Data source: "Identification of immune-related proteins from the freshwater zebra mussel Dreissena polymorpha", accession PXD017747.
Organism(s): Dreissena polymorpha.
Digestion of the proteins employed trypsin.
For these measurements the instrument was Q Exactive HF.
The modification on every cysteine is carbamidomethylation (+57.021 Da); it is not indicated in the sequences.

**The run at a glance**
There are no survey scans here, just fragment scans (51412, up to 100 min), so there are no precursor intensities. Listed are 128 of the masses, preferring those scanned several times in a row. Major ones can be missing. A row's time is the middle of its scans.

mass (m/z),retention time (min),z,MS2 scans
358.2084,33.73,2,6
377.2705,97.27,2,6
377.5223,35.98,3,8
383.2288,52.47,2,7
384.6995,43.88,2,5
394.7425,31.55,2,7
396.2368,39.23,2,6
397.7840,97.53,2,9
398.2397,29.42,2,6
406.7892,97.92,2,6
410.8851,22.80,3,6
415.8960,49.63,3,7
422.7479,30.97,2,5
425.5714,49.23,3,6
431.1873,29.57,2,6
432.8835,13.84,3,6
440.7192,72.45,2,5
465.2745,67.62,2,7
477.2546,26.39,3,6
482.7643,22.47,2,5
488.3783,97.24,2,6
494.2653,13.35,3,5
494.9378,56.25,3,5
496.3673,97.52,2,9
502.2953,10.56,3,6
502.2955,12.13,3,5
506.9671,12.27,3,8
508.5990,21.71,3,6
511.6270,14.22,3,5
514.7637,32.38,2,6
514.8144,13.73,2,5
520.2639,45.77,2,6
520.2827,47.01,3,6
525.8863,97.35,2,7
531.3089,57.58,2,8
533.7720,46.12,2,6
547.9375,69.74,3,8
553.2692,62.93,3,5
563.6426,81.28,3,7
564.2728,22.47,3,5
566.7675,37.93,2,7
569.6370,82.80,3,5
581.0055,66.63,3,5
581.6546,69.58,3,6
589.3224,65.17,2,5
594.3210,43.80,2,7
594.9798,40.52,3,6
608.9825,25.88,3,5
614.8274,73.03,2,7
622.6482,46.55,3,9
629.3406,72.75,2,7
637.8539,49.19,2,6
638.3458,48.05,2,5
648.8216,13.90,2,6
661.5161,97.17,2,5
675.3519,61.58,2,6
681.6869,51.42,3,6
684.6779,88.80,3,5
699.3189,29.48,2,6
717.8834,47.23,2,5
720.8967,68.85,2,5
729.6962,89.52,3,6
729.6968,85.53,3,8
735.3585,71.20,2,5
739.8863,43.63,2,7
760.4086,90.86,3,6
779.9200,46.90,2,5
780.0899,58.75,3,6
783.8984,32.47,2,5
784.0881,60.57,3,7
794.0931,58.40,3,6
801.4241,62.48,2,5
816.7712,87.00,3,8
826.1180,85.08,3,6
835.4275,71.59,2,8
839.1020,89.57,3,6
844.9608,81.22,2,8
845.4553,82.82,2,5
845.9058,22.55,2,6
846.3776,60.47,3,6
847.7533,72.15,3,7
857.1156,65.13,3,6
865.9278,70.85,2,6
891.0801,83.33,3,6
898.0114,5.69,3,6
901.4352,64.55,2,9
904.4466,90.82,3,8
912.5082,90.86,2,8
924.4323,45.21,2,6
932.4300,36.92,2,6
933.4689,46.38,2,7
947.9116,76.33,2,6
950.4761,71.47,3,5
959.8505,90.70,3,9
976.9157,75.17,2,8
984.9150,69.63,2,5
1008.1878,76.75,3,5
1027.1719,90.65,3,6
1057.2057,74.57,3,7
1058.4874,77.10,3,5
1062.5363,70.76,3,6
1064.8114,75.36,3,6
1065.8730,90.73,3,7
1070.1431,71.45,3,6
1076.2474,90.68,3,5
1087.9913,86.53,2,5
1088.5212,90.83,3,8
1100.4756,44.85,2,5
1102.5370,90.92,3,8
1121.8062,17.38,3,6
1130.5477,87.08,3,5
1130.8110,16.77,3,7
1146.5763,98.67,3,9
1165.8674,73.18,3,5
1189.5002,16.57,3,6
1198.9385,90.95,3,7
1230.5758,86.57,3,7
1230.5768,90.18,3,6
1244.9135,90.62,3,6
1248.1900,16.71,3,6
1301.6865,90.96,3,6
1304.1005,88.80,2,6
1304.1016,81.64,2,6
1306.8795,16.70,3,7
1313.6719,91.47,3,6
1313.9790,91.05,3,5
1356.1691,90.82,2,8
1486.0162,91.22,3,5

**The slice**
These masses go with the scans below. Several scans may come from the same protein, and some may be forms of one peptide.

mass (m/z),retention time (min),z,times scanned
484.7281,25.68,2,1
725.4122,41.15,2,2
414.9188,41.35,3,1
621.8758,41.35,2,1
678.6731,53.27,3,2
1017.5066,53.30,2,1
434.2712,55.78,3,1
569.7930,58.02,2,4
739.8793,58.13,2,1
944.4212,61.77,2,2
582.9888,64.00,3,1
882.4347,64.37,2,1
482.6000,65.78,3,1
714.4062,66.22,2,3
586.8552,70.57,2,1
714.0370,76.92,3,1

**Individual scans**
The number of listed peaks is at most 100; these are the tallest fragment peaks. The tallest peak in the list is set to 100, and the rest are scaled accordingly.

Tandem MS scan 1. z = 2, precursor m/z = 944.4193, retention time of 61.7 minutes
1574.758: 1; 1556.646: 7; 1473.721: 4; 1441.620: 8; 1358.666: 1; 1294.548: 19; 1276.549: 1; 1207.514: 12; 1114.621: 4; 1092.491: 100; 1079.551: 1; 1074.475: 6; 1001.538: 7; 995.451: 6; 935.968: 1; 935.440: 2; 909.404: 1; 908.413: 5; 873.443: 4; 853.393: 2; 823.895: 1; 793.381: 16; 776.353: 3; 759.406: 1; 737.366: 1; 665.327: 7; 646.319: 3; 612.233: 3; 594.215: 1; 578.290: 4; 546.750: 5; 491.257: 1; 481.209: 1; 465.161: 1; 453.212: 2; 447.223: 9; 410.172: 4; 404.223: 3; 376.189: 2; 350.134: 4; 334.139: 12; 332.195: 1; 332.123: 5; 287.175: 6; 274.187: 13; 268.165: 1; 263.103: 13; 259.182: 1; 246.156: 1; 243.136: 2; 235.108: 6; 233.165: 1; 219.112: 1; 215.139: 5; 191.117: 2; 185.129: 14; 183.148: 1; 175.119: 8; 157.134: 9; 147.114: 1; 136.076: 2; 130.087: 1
Proposed peptide: IAFDFSDPSDQSSSSAAR
How sure: 99%
What each peak is:
157.13	a(2)
175.12	y(1)
185.13	b(2)
191.12	internal-AF-CO
219.11	internal-AF
235.11	internal-FS
246.16	y(2)
263.10	internal-FD
332.12	internal-DFS-H2O
332.20	b(3)
334.14	internal-AFD
350.13	internal-DFS
404.22	y(4)
410.17	internal-FDF
447.22	b(4)
465.16	internal-DFSD
481.21	internal-AFDF
491.26	y(5)
546.75	y(11) 2+
578.29	y(6)
665.33	y(7)
776.35	y(8)-NH3
793.38	y(8)
908.41	y(9)
1074.48	y(11)-H2O
1092.49	y(11)
1207.51	y(12)
1276.55	y(13)-H2O
1294.55	y(13)
1441.62	y(14)
1556.65	y(15)

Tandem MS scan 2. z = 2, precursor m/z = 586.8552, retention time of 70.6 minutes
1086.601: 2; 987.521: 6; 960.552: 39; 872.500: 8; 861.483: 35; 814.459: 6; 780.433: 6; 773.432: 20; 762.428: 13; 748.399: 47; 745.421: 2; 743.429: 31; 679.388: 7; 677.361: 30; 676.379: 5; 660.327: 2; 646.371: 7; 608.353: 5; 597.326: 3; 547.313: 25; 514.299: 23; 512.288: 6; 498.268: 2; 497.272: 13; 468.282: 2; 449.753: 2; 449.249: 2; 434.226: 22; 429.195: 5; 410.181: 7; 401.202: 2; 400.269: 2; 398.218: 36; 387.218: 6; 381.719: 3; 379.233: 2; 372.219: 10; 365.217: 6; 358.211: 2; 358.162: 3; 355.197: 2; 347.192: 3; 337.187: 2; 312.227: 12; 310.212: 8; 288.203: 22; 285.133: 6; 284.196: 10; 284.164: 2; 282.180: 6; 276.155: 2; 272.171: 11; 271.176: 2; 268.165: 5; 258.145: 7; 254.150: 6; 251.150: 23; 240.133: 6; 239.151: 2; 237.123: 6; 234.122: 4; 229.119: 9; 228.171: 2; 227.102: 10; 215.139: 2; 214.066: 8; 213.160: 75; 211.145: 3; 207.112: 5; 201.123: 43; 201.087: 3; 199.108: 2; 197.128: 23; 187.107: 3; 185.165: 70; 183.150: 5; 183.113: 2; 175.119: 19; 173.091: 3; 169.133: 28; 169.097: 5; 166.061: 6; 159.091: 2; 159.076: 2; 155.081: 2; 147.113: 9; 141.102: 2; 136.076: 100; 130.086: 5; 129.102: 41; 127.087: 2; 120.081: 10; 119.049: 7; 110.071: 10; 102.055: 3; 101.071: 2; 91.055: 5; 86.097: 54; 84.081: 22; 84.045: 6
Proposed peptide: LVVLAYPELR
How sure: 99%
What each peak is:
84.05	Imm-E-H2O
86.10	Imm-L/I
102.06	Imm-E
136.08	Imm-Y
175.12	y(1)
185.17	a(2)
199.11	internal-PE-CO
213.16	b(2)
227.10	internal-PE
271.18	y(2)-NH3
284.20	internal-VLA
288.20	y(2)
312.23	b(3)
497.27	y(4)-NH3
514.30	y(4)
677.36	y(5)
748.40	y(6)
861.48	y(7)
960.55	y(8)
Likely also present: IHFPLATYAPVISAEK/3 at m/z 586.33, with y(1) 147.11, b(2) 251.15, y(2) 276.16, y(3) 347.19, b(3) 398.22, y(4) 434.23, b(5) 608.35, b(6) 679.39, y(7) 743.43

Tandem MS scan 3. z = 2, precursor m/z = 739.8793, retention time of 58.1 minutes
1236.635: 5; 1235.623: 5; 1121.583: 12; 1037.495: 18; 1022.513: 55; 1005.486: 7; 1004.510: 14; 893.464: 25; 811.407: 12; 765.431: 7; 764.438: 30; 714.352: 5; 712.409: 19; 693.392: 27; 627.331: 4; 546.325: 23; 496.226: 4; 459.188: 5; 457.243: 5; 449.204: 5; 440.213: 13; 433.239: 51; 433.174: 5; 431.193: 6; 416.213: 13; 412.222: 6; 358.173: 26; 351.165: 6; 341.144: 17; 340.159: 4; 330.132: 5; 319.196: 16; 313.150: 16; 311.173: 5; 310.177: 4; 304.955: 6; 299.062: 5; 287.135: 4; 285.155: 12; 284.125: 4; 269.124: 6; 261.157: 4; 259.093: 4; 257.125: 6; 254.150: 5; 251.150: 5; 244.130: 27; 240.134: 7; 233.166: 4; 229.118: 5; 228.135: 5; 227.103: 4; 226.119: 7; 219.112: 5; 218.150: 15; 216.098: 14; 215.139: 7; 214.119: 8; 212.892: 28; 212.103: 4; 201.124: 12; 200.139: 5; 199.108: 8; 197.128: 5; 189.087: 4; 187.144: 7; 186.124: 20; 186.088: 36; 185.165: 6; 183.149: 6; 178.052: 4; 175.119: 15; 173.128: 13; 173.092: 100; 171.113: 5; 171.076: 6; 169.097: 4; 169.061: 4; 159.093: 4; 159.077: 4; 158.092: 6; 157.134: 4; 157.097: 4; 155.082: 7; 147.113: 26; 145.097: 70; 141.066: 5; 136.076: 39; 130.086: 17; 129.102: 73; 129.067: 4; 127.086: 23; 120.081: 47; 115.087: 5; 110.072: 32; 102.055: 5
Proposed peptide: TAANVEEAFINTAK
How sure: 99%
What each peak is:
102.06	Imm-E
120.08	Imm-F
129.10	y(1)-H2O
130.09	y(1)-NH3
145.10	a(2)
147.11	y(1)
155.08	b(2)-H2O
158.09	internal-AN-CO
173.09	b(2)
186.09	internal-AN
186.12	internal-NV-CO
200.14	y(2)-H2O
201.12	y(2)-NH3
214.12	internal-NV
216.10	internal-NT
218.15	y(2)
219.11	internal-AF
226.12	b(3)-H2O
228.14	internal-IN
229.12	internal-VE
244.13	b(3)
257.13	internal-AAN
259.09	internal-EE
269.12	internal-NTA-H2O
285.16	internal-ANV
287.14	internal-NTA
319.20	y(3)
340.16	b(4)-H2O
341.14	b(4)-NH3
358.17	b(4)
416.21	y(4)-NH3
433.24	y(4)
440.21	b(5)-NH3
457.24	b(5)
546.33	y(5)
693.39	y(6)
764.44	y(7)
893.46	y(8)
1004.51	y(9)-H2O
1005.49	y(9)-NH3
1022.51	y(9)
1121.58	y(10)
1235.62	y(11)
1236.64	y(11) M+1

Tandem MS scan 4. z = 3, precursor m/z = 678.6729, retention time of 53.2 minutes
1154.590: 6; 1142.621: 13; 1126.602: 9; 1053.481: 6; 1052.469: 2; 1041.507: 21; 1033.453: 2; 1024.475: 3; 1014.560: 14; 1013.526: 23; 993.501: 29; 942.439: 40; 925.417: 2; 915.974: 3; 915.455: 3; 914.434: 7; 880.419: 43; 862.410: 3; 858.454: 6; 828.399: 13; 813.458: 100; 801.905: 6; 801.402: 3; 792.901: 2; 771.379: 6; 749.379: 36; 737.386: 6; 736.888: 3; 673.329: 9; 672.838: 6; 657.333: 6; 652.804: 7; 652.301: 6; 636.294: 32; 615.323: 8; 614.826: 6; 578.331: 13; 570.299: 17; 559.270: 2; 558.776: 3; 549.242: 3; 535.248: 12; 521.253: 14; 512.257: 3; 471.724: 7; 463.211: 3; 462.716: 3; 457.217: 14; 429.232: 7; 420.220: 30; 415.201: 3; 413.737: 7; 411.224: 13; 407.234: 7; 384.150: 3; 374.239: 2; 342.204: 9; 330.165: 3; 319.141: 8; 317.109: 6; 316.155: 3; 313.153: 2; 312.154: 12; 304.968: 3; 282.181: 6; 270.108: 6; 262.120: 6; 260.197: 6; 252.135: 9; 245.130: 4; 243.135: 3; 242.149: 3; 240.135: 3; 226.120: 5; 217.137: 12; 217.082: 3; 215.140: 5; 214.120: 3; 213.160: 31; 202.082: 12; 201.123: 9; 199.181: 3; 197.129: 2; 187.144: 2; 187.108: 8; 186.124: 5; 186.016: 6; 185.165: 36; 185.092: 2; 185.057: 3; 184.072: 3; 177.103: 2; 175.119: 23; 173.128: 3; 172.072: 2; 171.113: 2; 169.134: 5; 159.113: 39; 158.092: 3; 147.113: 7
Proposed peptide: NRADISNGNVLMLTDSSAR
How sure: 99%
What each peak is:
158.09	y(1)-NH3
175.12	y(1)
312.15	internal-LTD-H2O
330.17	internal-LTD
420.22	y(4)
457.22	b(4)
462.72	b(9)-H2O 2+
463.21	b(9)-NH3 2+
471.72	b(9) 2+
512.26	b(10)-H2O 2+
521.25	b(10) 2+
535.25	y(5)
570.30	b(5)
636.29	y(6)
657.33	b(6)
749.38	y(7)
771.38	b(7)
828.40	b(8)
862.41	y(8)-H2O
880.42	y(8)
925.42	b(9)-NH3
942.44	b(9)
993.50	y(9)
1024.48	b(10)-NH3
1041.51	b(10)
1126.60	a(11)
1154.59	b(11)
Likely also present: VLESIPQQALTR/2 at m/z 677.89, with b(2) 213.16, b(3) 342.20, b(4) 429.23, y(7) 813.46, y(10) 1142.62

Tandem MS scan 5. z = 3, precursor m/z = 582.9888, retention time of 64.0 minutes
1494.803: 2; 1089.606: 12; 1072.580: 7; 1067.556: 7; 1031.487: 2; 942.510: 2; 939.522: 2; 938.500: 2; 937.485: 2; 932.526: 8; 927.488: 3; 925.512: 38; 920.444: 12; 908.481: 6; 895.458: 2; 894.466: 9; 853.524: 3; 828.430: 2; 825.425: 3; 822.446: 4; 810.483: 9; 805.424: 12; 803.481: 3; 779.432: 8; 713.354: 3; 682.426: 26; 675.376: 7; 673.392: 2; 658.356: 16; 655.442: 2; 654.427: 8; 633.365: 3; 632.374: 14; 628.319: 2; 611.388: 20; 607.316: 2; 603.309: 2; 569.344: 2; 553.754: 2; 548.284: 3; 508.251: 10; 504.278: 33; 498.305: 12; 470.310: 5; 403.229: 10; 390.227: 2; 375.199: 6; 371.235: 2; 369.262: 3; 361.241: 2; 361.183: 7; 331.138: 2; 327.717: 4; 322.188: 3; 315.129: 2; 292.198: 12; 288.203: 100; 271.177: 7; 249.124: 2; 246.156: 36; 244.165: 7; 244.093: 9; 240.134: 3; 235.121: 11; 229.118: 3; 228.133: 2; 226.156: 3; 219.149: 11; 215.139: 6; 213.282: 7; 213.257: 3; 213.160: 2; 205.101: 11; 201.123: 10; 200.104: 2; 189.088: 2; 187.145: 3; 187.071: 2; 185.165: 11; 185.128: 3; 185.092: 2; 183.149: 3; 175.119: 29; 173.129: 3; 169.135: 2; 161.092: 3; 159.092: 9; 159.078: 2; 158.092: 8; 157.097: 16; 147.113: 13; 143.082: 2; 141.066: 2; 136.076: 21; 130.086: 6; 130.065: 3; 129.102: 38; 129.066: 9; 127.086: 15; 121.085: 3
Proposed peptide: LVREIAQDFK(carb)TDLR
How sure: 90%
What each peak is:
158.09	y(1)-NH3
175.12	y(1)
185.13	internal-IA
185.17	a(2)
200.10	internal-AQ
201.12	internal-DL-CO
213.16	b(2)
229.12	internal-DL
244.09	internal-QD
271.18	y(2)-NH3
288.20	y(2)
315.13	internal-AQD
369.26	b(3)
403.23	y(3)
470.31	a(4)
498.31	b(4)
504.28	y(4)
611.39	b(5)
654.43	a(6)
658.36	y(5)-NH3
675.38	y(5)
682.43	b(6)
805.42	y(6)-NH3
810.48	b(7)
822.45	y(6)
908.48	b(8)-NH3
920.44	y(7)-NH3
925.51	b(8)
1072.58	b(9)

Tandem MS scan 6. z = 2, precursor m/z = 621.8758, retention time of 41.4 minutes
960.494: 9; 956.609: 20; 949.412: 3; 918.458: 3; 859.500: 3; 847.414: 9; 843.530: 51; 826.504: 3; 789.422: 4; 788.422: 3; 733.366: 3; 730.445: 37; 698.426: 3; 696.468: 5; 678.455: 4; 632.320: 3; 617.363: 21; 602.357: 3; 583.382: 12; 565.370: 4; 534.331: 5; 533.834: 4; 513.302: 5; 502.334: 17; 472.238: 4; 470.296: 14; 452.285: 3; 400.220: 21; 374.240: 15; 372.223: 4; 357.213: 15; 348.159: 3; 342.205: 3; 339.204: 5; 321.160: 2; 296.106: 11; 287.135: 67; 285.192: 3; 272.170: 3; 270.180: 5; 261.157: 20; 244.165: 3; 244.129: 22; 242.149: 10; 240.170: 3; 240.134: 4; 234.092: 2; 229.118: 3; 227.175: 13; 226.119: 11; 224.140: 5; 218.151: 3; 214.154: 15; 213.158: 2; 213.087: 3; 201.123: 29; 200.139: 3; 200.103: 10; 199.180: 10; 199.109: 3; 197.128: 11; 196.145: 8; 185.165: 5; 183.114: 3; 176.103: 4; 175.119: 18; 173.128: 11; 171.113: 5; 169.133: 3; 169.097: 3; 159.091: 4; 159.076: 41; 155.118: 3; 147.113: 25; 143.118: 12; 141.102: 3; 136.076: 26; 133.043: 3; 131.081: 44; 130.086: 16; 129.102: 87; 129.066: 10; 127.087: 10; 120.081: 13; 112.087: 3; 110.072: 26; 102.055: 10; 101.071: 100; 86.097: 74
Proposed peptide: SAQIIIDKLNK
How sure: 99%
What each peak is:
86.10	Imm-L/I
101.07	Imm-Q
129.10	y(1)-H2O
130.09	y(1)-NH3
131.08	a(2)
147.11	y(1)
159.08	b(2)
199.18	internal-II-CO
200.10	internal-AQ
201.12	internal-ID-CO
214.15	internal-QI-CO
227.18	internal-II
229.12	internal-ID
242.15	internal-QI
244.13	y(2)-NH3
261.16	y(2)
287.14	b(3)
342.21	internal-IID
357.21	y(3)-NH3
372.22	a(4)
374.24	y(3)
400.22	b(4)
470.30	y(8)-NH3 2+
502.33	y(4)
513.30	b(5)
533.83	y(9)-H2O 2+
534.33	y(9)-NH3 2+
617.36	y(5)
730.45	y(6)
826.50	y(7)-NH3
843.53	y(7)
956.61	y(8)

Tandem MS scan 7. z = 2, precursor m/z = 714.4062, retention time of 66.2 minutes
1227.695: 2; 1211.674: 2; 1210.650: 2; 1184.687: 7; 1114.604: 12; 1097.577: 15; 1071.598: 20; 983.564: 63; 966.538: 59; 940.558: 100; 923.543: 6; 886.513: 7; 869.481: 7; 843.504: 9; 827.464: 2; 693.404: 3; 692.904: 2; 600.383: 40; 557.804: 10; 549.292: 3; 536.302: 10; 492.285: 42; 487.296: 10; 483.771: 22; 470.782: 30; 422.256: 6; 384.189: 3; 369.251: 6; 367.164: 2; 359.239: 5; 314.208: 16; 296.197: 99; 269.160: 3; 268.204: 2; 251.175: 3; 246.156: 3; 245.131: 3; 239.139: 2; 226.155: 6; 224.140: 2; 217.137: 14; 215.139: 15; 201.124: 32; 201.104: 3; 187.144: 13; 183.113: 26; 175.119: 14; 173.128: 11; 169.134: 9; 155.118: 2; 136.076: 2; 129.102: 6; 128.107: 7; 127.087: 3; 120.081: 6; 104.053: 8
Proposed peptide: VTIMPK(carb)DIQLAR
How sure: 90%
What each peak is:
104.05	Imm-M
173.13	a(2)
175.12	y(1)
183.11	b(2)-H2O
187.14	internal-TI-CO
201.12	b(2)
215.14	internal-TI
217.14	internal-IM-CO
245.13	internal-IM
246.16	y(2)
269.16	internal-PK(carb)
296.20	b(3)-H2O
314.21	b(3)
359.24	y(3)
384.19	internal-PK(carb)D
483.77	y(8)-NH3 2+
487.30	y(4)
492.29	y(8) 2+
549.29	y(9)-NH3 2+
557.80	y(9) 2+
600.38	y(5)
869.48	y(7)-NH3
886.51	y(7)
966.54	y(8)-NH3
983.56	y(8)
1097.58	y(9)-NH3
1114.60	y(9)
1210.65	y(10)-NH3
1227.70	y(10)

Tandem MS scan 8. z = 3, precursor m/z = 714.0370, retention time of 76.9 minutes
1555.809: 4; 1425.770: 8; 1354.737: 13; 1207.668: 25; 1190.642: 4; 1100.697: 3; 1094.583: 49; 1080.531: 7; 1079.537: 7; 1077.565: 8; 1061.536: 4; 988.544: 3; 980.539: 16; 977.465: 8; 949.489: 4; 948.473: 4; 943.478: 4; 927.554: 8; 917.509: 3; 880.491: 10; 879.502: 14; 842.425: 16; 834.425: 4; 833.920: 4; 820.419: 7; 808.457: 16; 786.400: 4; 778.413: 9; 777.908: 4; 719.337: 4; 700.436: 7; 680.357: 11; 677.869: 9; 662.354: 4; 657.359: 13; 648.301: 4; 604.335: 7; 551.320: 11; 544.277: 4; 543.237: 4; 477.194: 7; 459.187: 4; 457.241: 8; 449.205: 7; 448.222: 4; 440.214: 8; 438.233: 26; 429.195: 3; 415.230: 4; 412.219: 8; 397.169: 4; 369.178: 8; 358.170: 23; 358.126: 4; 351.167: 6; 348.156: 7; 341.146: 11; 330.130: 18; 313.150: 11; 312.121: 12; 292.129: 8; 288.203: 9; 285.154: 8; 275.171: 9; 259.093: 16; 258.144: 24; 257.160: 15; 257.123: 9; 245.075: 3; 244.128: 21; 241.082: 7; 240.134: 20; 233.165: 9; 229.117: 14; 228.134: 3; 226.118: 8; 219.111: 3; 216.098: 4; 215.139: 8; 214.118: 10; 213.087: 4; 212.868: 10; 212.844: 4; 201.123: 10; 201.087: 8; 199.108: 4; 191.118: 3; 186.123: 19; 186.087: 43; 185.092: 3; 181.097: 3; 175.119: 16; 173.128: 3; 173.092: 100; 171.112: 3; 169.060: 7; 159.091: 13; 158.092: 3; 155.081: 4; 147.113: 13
Compared with scan 3, the neutral mass is about 661.35 Da heavier. Recurring here: that scan's b(2), b(3), b(4), b(5) and y(1). Shifted by that mass: scan 3's y(2) to 879.50 (y(7) here), y(3) to 980.54 (y(8) here), y(4) to 1094.58 (y(9) here), y(5) to 1207.67 (y(10) here), y(6) to 1354.74 (y(11) here).
Proposed peptide: TAANVEEAFINTAKEIYQK
How sure: 99%
What each peak is:
147.11	y(1)
155.08	b(2)-H2O
158.09	internal-AN-CO
173.09	b(2)
186.09	internal-AN
186.12	internal-NV-CO
191.12	internal-AF-CO
201.09	internal-EA
201.12	internal-VE-CO
214.12	internal-NV
216.10	internal-NT
219.11	internal-AF
226.12	b(3)-H2O
228.13	internal-IN
229.12	internal-VE
241.08	internal-EE-H2O
244.13	b(3)
257.12	internal-AAN
257.16	y(2)-H2O
258.14	y(2)-NH3
259.09	internal-EE
275.17	y(2)
285.15	internal-ANV
292.13	internal-YQ
312.12	internal-EEA-H2O
330.13	internal-EEA
341.15	b(4)-NH3
348.16	internal-EAF
358.17	b(4)
415.23	internal-NTAK
429.20	internal-VEEA
438.23	y(3)
440.21	b(5)-NH3
457.24	b(5)
477.19	internal-EEAF
551.32	y(4)
604.34	y(10) 2+
662.35	y(5)-H2O
677.87	y(11) 2+
680.36	y(5)
777.91	y(13) 2+
808.46	y(6)
833.92	y(14)-NH3 2+
834.43	y(14)-NH3 2+ M+1
842.43	y(14) 2+
879.50	y(7)
980.54	y(8)
1077.57	y(9)-NH3
1094.58	y(9)
1190.64	y(10)-NH3
1207.67	y(10)
1354.74	y(11)
1425.77	y(12)

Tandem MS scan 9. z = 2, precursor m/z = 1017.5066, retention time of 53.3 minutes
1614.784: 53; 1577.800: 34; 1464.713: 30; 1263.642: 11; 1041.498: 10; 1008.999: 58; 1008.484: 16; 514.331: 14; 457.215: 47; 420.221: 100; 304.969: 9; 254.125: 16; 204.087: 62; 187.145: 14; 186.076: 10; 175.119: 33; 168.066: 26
Same neutral mass as scan 4, in a different charge state and at about the same time. The peaks in common include that scan's b(4), b(10), y(1) and y(4).
Proposed peptide: NRADISNGNVLMLTDSSAR
How sure: 90%
What each peak is:
175.12	y(1)
254.13	b(2)-NH3
420.22	y(4)
457.22	b(4)
1009.00	prec-NH3 2+
1041.50	b(10)
1263.64	y(12)
1464.71	y(14)
1577.80	y(15)
1614.78	b(15)

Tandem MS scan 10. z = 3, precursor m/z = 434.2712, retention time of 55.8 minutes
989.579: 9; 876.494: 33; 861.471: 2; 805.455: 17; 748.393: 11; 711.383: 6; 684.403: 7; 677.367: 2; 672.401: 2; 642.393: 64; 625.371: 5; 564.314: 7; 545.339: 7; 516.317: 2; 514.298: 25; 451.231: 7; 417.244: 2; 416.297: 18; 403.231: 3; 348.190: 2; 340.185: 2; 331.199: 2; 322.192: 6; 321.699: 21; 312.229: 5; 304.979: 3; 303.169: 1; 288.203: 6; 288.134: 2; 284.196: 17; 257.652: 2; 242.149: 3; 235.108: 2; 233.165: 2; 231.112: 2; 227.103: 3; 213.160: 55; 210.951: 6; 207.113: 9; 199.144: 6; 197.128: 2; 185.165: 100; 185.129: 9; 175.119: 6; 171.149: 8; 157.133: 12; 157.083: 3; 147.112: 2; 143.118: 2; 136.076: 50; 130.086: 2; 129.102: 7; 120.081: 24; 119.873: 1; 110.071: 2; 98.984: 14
Relative to scan 2, the neutral mass is about 128.10 Da heavier. The peaks in common include that scan's b(2) and b(3). Shifted by that mass: that scan's y(2) to 416.30 (y(3) here), y(4) to 642.39 (y(5) here), y(5) to 805.46 (y(6) here), y(6) to 876.49 (y(7) here), y(7) to 989.58 (y(8) here).
Proposed peptide: LVVLAYPELRK
How sure: 99%
What each peak is:
129.10	y(1)-H2O
130.09	y(1)-NH3
136.08	Imm-Y
147.11	y(1)
157.13	internal-LA-CO
171.15	internal-VV-CO
185.13	internal-LA
185.17	a(2)
199.14	internal-VV
207.11	internal-AY-CO
213.16	b(2)
227.10	internal-PE
235.11	internal-AY
284.20	internal-VLA
312.23	b(3)
321.70	y(5) 2+
340.19	internal-PEL
348.19	internal-LAY
403.23	y(6) 2+
416.30	y(3)
545.34	y(4)
625.37	y(5)-NH3
642.39	y(5)
805.46	y(6)
876.49	y(7)
989.58	y(8)

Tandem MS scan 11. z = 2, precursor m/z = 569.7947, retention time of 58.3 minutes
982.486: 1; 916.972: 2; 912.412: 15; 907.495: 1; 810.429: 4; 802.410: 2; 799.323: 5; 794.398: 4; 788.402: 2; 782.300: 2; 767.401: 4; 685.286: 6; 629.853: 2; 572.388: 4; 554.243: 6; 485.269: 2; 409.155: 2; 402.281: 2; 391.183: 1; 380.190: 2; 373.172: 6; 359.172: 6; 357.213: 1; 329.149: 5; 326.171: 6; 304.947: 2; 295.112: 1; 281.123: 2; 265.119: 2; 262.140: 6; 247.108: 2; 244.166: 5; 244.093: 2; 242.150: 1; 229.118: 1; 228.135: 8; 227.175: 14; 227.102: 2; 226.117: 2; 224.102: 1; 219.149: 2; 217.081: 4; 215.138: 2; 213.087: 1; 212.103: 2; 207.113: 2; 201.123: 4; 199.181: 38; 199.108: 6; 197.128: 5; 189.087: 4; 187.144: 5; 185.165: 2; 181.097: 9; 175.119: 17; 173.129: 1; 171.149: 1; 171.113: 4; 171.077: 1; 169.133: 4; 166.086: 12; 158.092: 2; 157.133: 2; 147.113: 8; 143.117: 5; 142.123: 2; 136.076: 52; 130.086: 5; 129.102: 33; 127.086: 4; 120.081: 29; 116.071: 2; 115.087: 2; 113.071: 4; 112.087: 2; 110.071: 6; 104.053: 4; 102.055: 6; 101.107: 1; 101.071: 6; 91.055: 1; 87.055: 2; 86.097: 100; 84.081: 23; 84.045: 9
Proposed peptide: LILNMYEDK
How sure: 99%
What each peak is:
84.05	Imm-E-H2O
84.08	Imm-K-NH3
86.10	Imm-L/I
87.06	Imm-N
101.11	Imm-K
102.06	Imm-E
104.05	Imm-M
129.10	y(1)-H2O
130.09	y(1)-NH3
136.08	Imm-Y
147.11	y(1)
199.18	a(2)
227.18	b(2)
228.14	internal-LN
262.14	y(2)
295.11	internal-MY
359.17	internal-LNM
373.17	y(3)-H2O
391.18	y(3)
409.16	internal-NMY
554.24	y(4)
685.29	y(5)
782.30	y(6)-NH3
799.32	y(6)
912.41	y(7)

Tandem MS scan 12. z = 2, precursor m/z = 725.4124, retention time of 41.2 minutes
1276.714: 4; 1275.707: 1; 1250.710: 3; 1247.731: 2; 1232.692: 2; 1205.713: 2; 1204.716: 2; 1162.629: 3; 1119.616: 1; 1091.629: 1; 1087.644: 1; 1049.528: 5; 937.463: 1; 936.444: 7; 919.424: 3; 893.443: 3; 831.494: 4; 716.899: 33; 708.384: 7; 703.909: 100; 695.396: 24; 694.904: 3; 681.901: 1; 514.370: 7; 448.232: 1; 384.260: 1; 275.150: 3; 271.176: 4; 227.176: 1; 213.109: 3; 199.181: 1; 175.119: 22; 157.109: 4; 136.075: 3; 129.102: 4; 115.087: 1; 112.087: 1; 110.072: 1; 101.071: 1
Proposed peptide: RYQK(carb)STELLIR
How sure: 80%
Not ruled out: (carb)-RYQKSTELLIR - 5%
What each peak is (top candidate):
101.07	Imm-Q
112.09	Imm-R-NH3
136.08	Imm-Y
157.11	y(1)-H2O
175.12	y(1)
271.18	y(2)-NH3
384.26	y(3)-NH3
448.23	b(3)
514.37	y(4)
716.90	prec-NH3 2+
831.49	y(7)
919.42	b(7)-NH3
936.44	b(7)
1049.53	b(8)
1162.63	b(9)
1275.71	b(10)

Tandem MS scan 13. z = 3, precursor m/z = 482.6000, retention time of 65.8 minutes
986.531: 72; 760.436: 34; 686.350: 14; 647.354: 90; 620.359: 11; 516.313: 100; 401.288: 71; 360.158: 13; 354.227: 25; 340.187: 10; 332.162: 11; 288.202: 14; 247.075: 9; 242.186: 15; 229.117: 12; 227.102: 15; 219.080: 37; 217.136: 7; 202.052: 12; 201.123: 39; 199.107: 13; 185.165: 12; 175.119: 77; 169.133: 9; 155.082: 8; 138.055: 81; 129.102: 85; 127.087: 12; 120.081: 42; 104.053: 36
Proposed peptide: AM(ox)LKPEIMDLIR
How sure: 99%
What each peak is:
104.05	Imm-M
155.08	b(2)-CH4SO
175.12	y(1)
199.11	internal-PE-CO
201.12	internal-DL-CO
219.08	b(2)
227.10	internal-PE
229.12	internal-DL
242.19	internal-LK
247.08	internal-MD
288.20	y(2)
332.16	b(3)
340.19	internal-PEI
360.16	internal-IMD
401.29	y(3)
516.31	y(4)
647.35	y(5)
686.35	b(6)
760.44	y(6)
986.53	y(8)

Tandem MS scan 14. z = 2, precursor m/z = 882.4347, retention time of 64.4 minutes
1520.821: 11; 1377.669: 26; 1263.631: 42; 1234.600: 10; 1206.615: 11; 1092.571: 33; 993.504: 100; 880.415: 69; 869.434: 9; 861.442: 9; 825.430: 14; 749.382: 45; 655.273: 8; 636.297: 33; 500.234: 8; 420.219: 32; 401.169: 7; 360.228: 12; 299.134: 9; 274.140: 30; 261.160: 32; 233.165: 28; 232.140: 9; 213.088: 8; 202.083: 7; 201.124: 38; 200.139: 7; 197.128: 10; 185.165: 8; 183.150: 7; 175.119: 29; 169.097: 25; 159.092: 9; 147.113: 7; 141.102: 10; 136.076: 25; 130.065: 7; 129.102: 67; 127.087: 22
Compared with scan 4, this peptide measures about 270.14 Da lighter. The peaks in common include that scan's y(1), y(4), y(6), y(7), y(8) and y(9).
Proposed peptide: ADISNGNVLMLTDSSAR
How sure: 99%
What each peak is:
175.12	y(1)
201.12	internal-IS
202.08	internal-SN
420.22	y(4)
636.30	y(6)
655.27	b(7)-NH3
749.38	y(7)
880.42	y(8)
993.50	y(9)
1092.57	y(10)
1206.62	y(11)
1263.63	y(12)
1377.67	y(13)

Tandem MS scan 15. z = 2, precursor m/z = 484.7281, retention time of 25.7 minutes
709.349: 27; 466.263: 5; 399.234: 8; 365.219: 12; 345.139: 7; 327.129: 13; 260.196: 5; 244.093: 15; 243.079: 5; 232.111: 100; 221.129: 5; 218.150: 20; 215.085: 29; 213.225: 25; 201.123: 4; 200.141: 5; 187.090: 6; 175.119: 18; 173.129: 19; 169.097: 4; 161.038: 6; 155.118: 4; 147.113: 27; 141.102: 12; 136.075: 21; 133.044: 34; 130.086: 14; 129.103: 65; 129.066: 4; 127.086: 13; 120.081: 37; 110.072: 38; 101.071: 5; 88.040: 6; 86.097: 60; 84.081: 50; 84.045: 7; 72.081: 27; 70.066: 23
Proposed peptide: CVDQTFAK
How sure: 99%
What each peak is:
72.08	Imm-V
84.05	Imm-Q-NH3
84.08	Imm-K-NH3
88.04	Imm-D
101.07	Imm-Q
120.08	Imm-F
129.10	y(1)-H2O
130.09	y(1)-NH3
133.04	a(1)
147.11	y(1)
200.14	y(2)-H2O
201.12	y(2)-NH3
218.15	y(2)
232.11	a(2)
327.13	internal-DQT-H2O
345.14	internal-DQT
365.22	y(3)
466.26	y(4)
709.35	y(6)

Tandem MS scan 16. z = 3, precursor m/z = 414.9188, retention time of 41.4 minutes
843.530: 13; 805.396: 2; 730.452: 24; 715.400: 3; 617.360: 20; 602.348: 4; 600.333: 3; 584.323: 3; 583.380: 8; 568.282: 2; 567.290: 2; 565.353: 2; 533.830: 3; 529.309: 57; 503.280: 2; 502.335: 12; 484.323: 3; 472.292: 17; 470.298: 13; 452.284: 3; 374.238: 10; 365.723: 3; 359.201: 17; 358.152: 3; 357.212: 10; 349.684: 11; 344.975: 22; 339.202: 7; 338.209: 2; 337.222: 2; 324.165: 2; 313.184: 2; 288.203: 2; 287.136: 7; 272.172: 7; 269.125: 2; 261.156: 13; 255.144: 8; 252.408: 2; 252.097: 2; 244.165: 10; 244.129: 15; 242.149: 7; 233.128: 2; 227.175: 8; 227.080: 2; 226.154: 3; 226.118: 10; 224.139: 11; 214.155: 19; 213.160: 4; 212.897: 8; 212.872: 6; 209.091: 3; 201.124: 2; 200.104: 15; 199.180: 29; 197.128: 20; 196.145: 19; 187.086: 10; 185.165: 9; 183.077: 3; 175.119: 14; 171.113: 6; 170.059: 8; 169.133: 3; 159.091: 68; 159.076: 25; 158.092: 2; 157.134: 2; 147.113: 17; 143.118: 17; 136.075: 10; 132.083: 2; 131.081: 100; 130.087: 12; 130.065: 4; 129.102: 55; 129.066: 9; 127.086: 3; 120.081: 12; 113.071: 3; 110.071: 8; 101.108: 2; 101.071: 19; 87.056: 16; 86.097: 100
The same neutral mass as scan 6, at another charge and at about the same time. The peaks in common include scan 6's b(3), y(1), y(2), y(3), y(4), y(5), y(6) and y(7).
Proposed peptide: SAQIIIDKLNK
How sure: 99%
What each peak is:
86.10	Imm-L/I
87.06	Imm-N
101.07	Imm-Q
101.11	Imm-K
129.10	y(1)-H2O
130.09	y(1)-NH3
131.08	y(2) 2+
147.11	y(1)
159.08	b(2)
244.13	y(2)-NH3
261.16	y(2)
269.13	b(3)-H2O
287.14	b(3)
313.18	internal-AQI
357.21	y(3)-NH3
365.72	y(6) 2+
374.24	y(3)
470.30	y(8)-NH3 2+
484.32	y(4)-H2O
502.34	y(4)
533.83	y(9)-H2O 2+
600.33	y(5)-NH3
617.36	y(5)
730.45	y(6)
843.53	y(7)

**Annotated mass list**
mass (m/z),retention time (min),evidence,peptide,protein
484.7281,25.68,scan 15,CVDQTFAK,ELMO domain-containing protein (A0A9D4E635)
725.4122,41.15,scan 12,RYQK(carb)STELLIR (site uncertain),Histone H3 (A0A9D4IEX5)
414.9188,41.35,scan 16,SAQIIIDKLNK,ELMO domain-containing protein (A0A9D4E635)
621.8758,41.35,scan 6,SAQIIIDKLNK,ELMO domain-containing protein (A0A9D4E635)
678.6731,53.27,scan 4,NRADISNGNVLMLTDSSAR,ELMO domain-containing protein (A0A9D4E635)
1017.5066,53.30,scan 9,NRADISNGNVLMLTDSSAR,ELMO domain-containing protein (A0A9D4E635)
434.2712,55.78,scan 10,LVVLAYPELRK,ELMO domain-containing protein (A0A9D4E635)
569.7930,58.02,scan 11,LILNMYEDK,ELMO domain-containing protein (A0A9D4E635)
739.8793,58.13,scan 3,TAANVEEAFINTAK,Ras-related protein Rab-2A (A0A9D4ICP7)
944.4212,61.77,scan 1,IAFDFSDPSDQSSSSAAR,ELMO domain-containing protein (A0A9D4E635)
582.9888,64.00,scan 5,LVREIAQDFK(carb)TDLR,Histone H3 (A0A9D4IEX5)
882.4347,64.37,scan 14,ADISNGNVLMLTDSSAR,ELMO domain-containing protein (A0A9D4E635)
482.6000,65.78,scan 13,AM(ox)LKPEIMDLIR,ELMO domain-containing protein (A0A9D4E635)
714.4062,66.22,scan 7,VTIMPK(carb)DIQLAR,Histone H3 (A0A9D4IEX5)
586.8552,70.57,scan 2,LVVLAYPELR,ELMO domain-containing protein (A0A9D4E635)
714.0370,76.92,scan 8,TAANVEEAFINTAKEIYQK,Ras-related protein Rab-2A (A0A9D4ICP7)

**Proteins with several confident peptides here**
- Scans 1, 2, 4, 6, 9, 10, 11, 13, 14, 15 and 16: 9 peptides of ELMO domain-containing protein (DPMN_175949, A0A9D4E635). These scans cover residues 58-87, 104-111, 282-290, 316-333, 493-503 and 527-538 of its 667 residues.
- Scans 3 and 8: 2 peptides of Ras-related protein Rab-2A (DPMN_170240, A0A9D4ICP7). These scans cover residues 152-170 of its 212 residues.
- Scans 5, 7 and 12: 3 peptides of Histone H3 (DPMN_003385, A0A9D4IEX5). These scans cover residues 54-64, 71-84 and 118-129 of its 136 residues.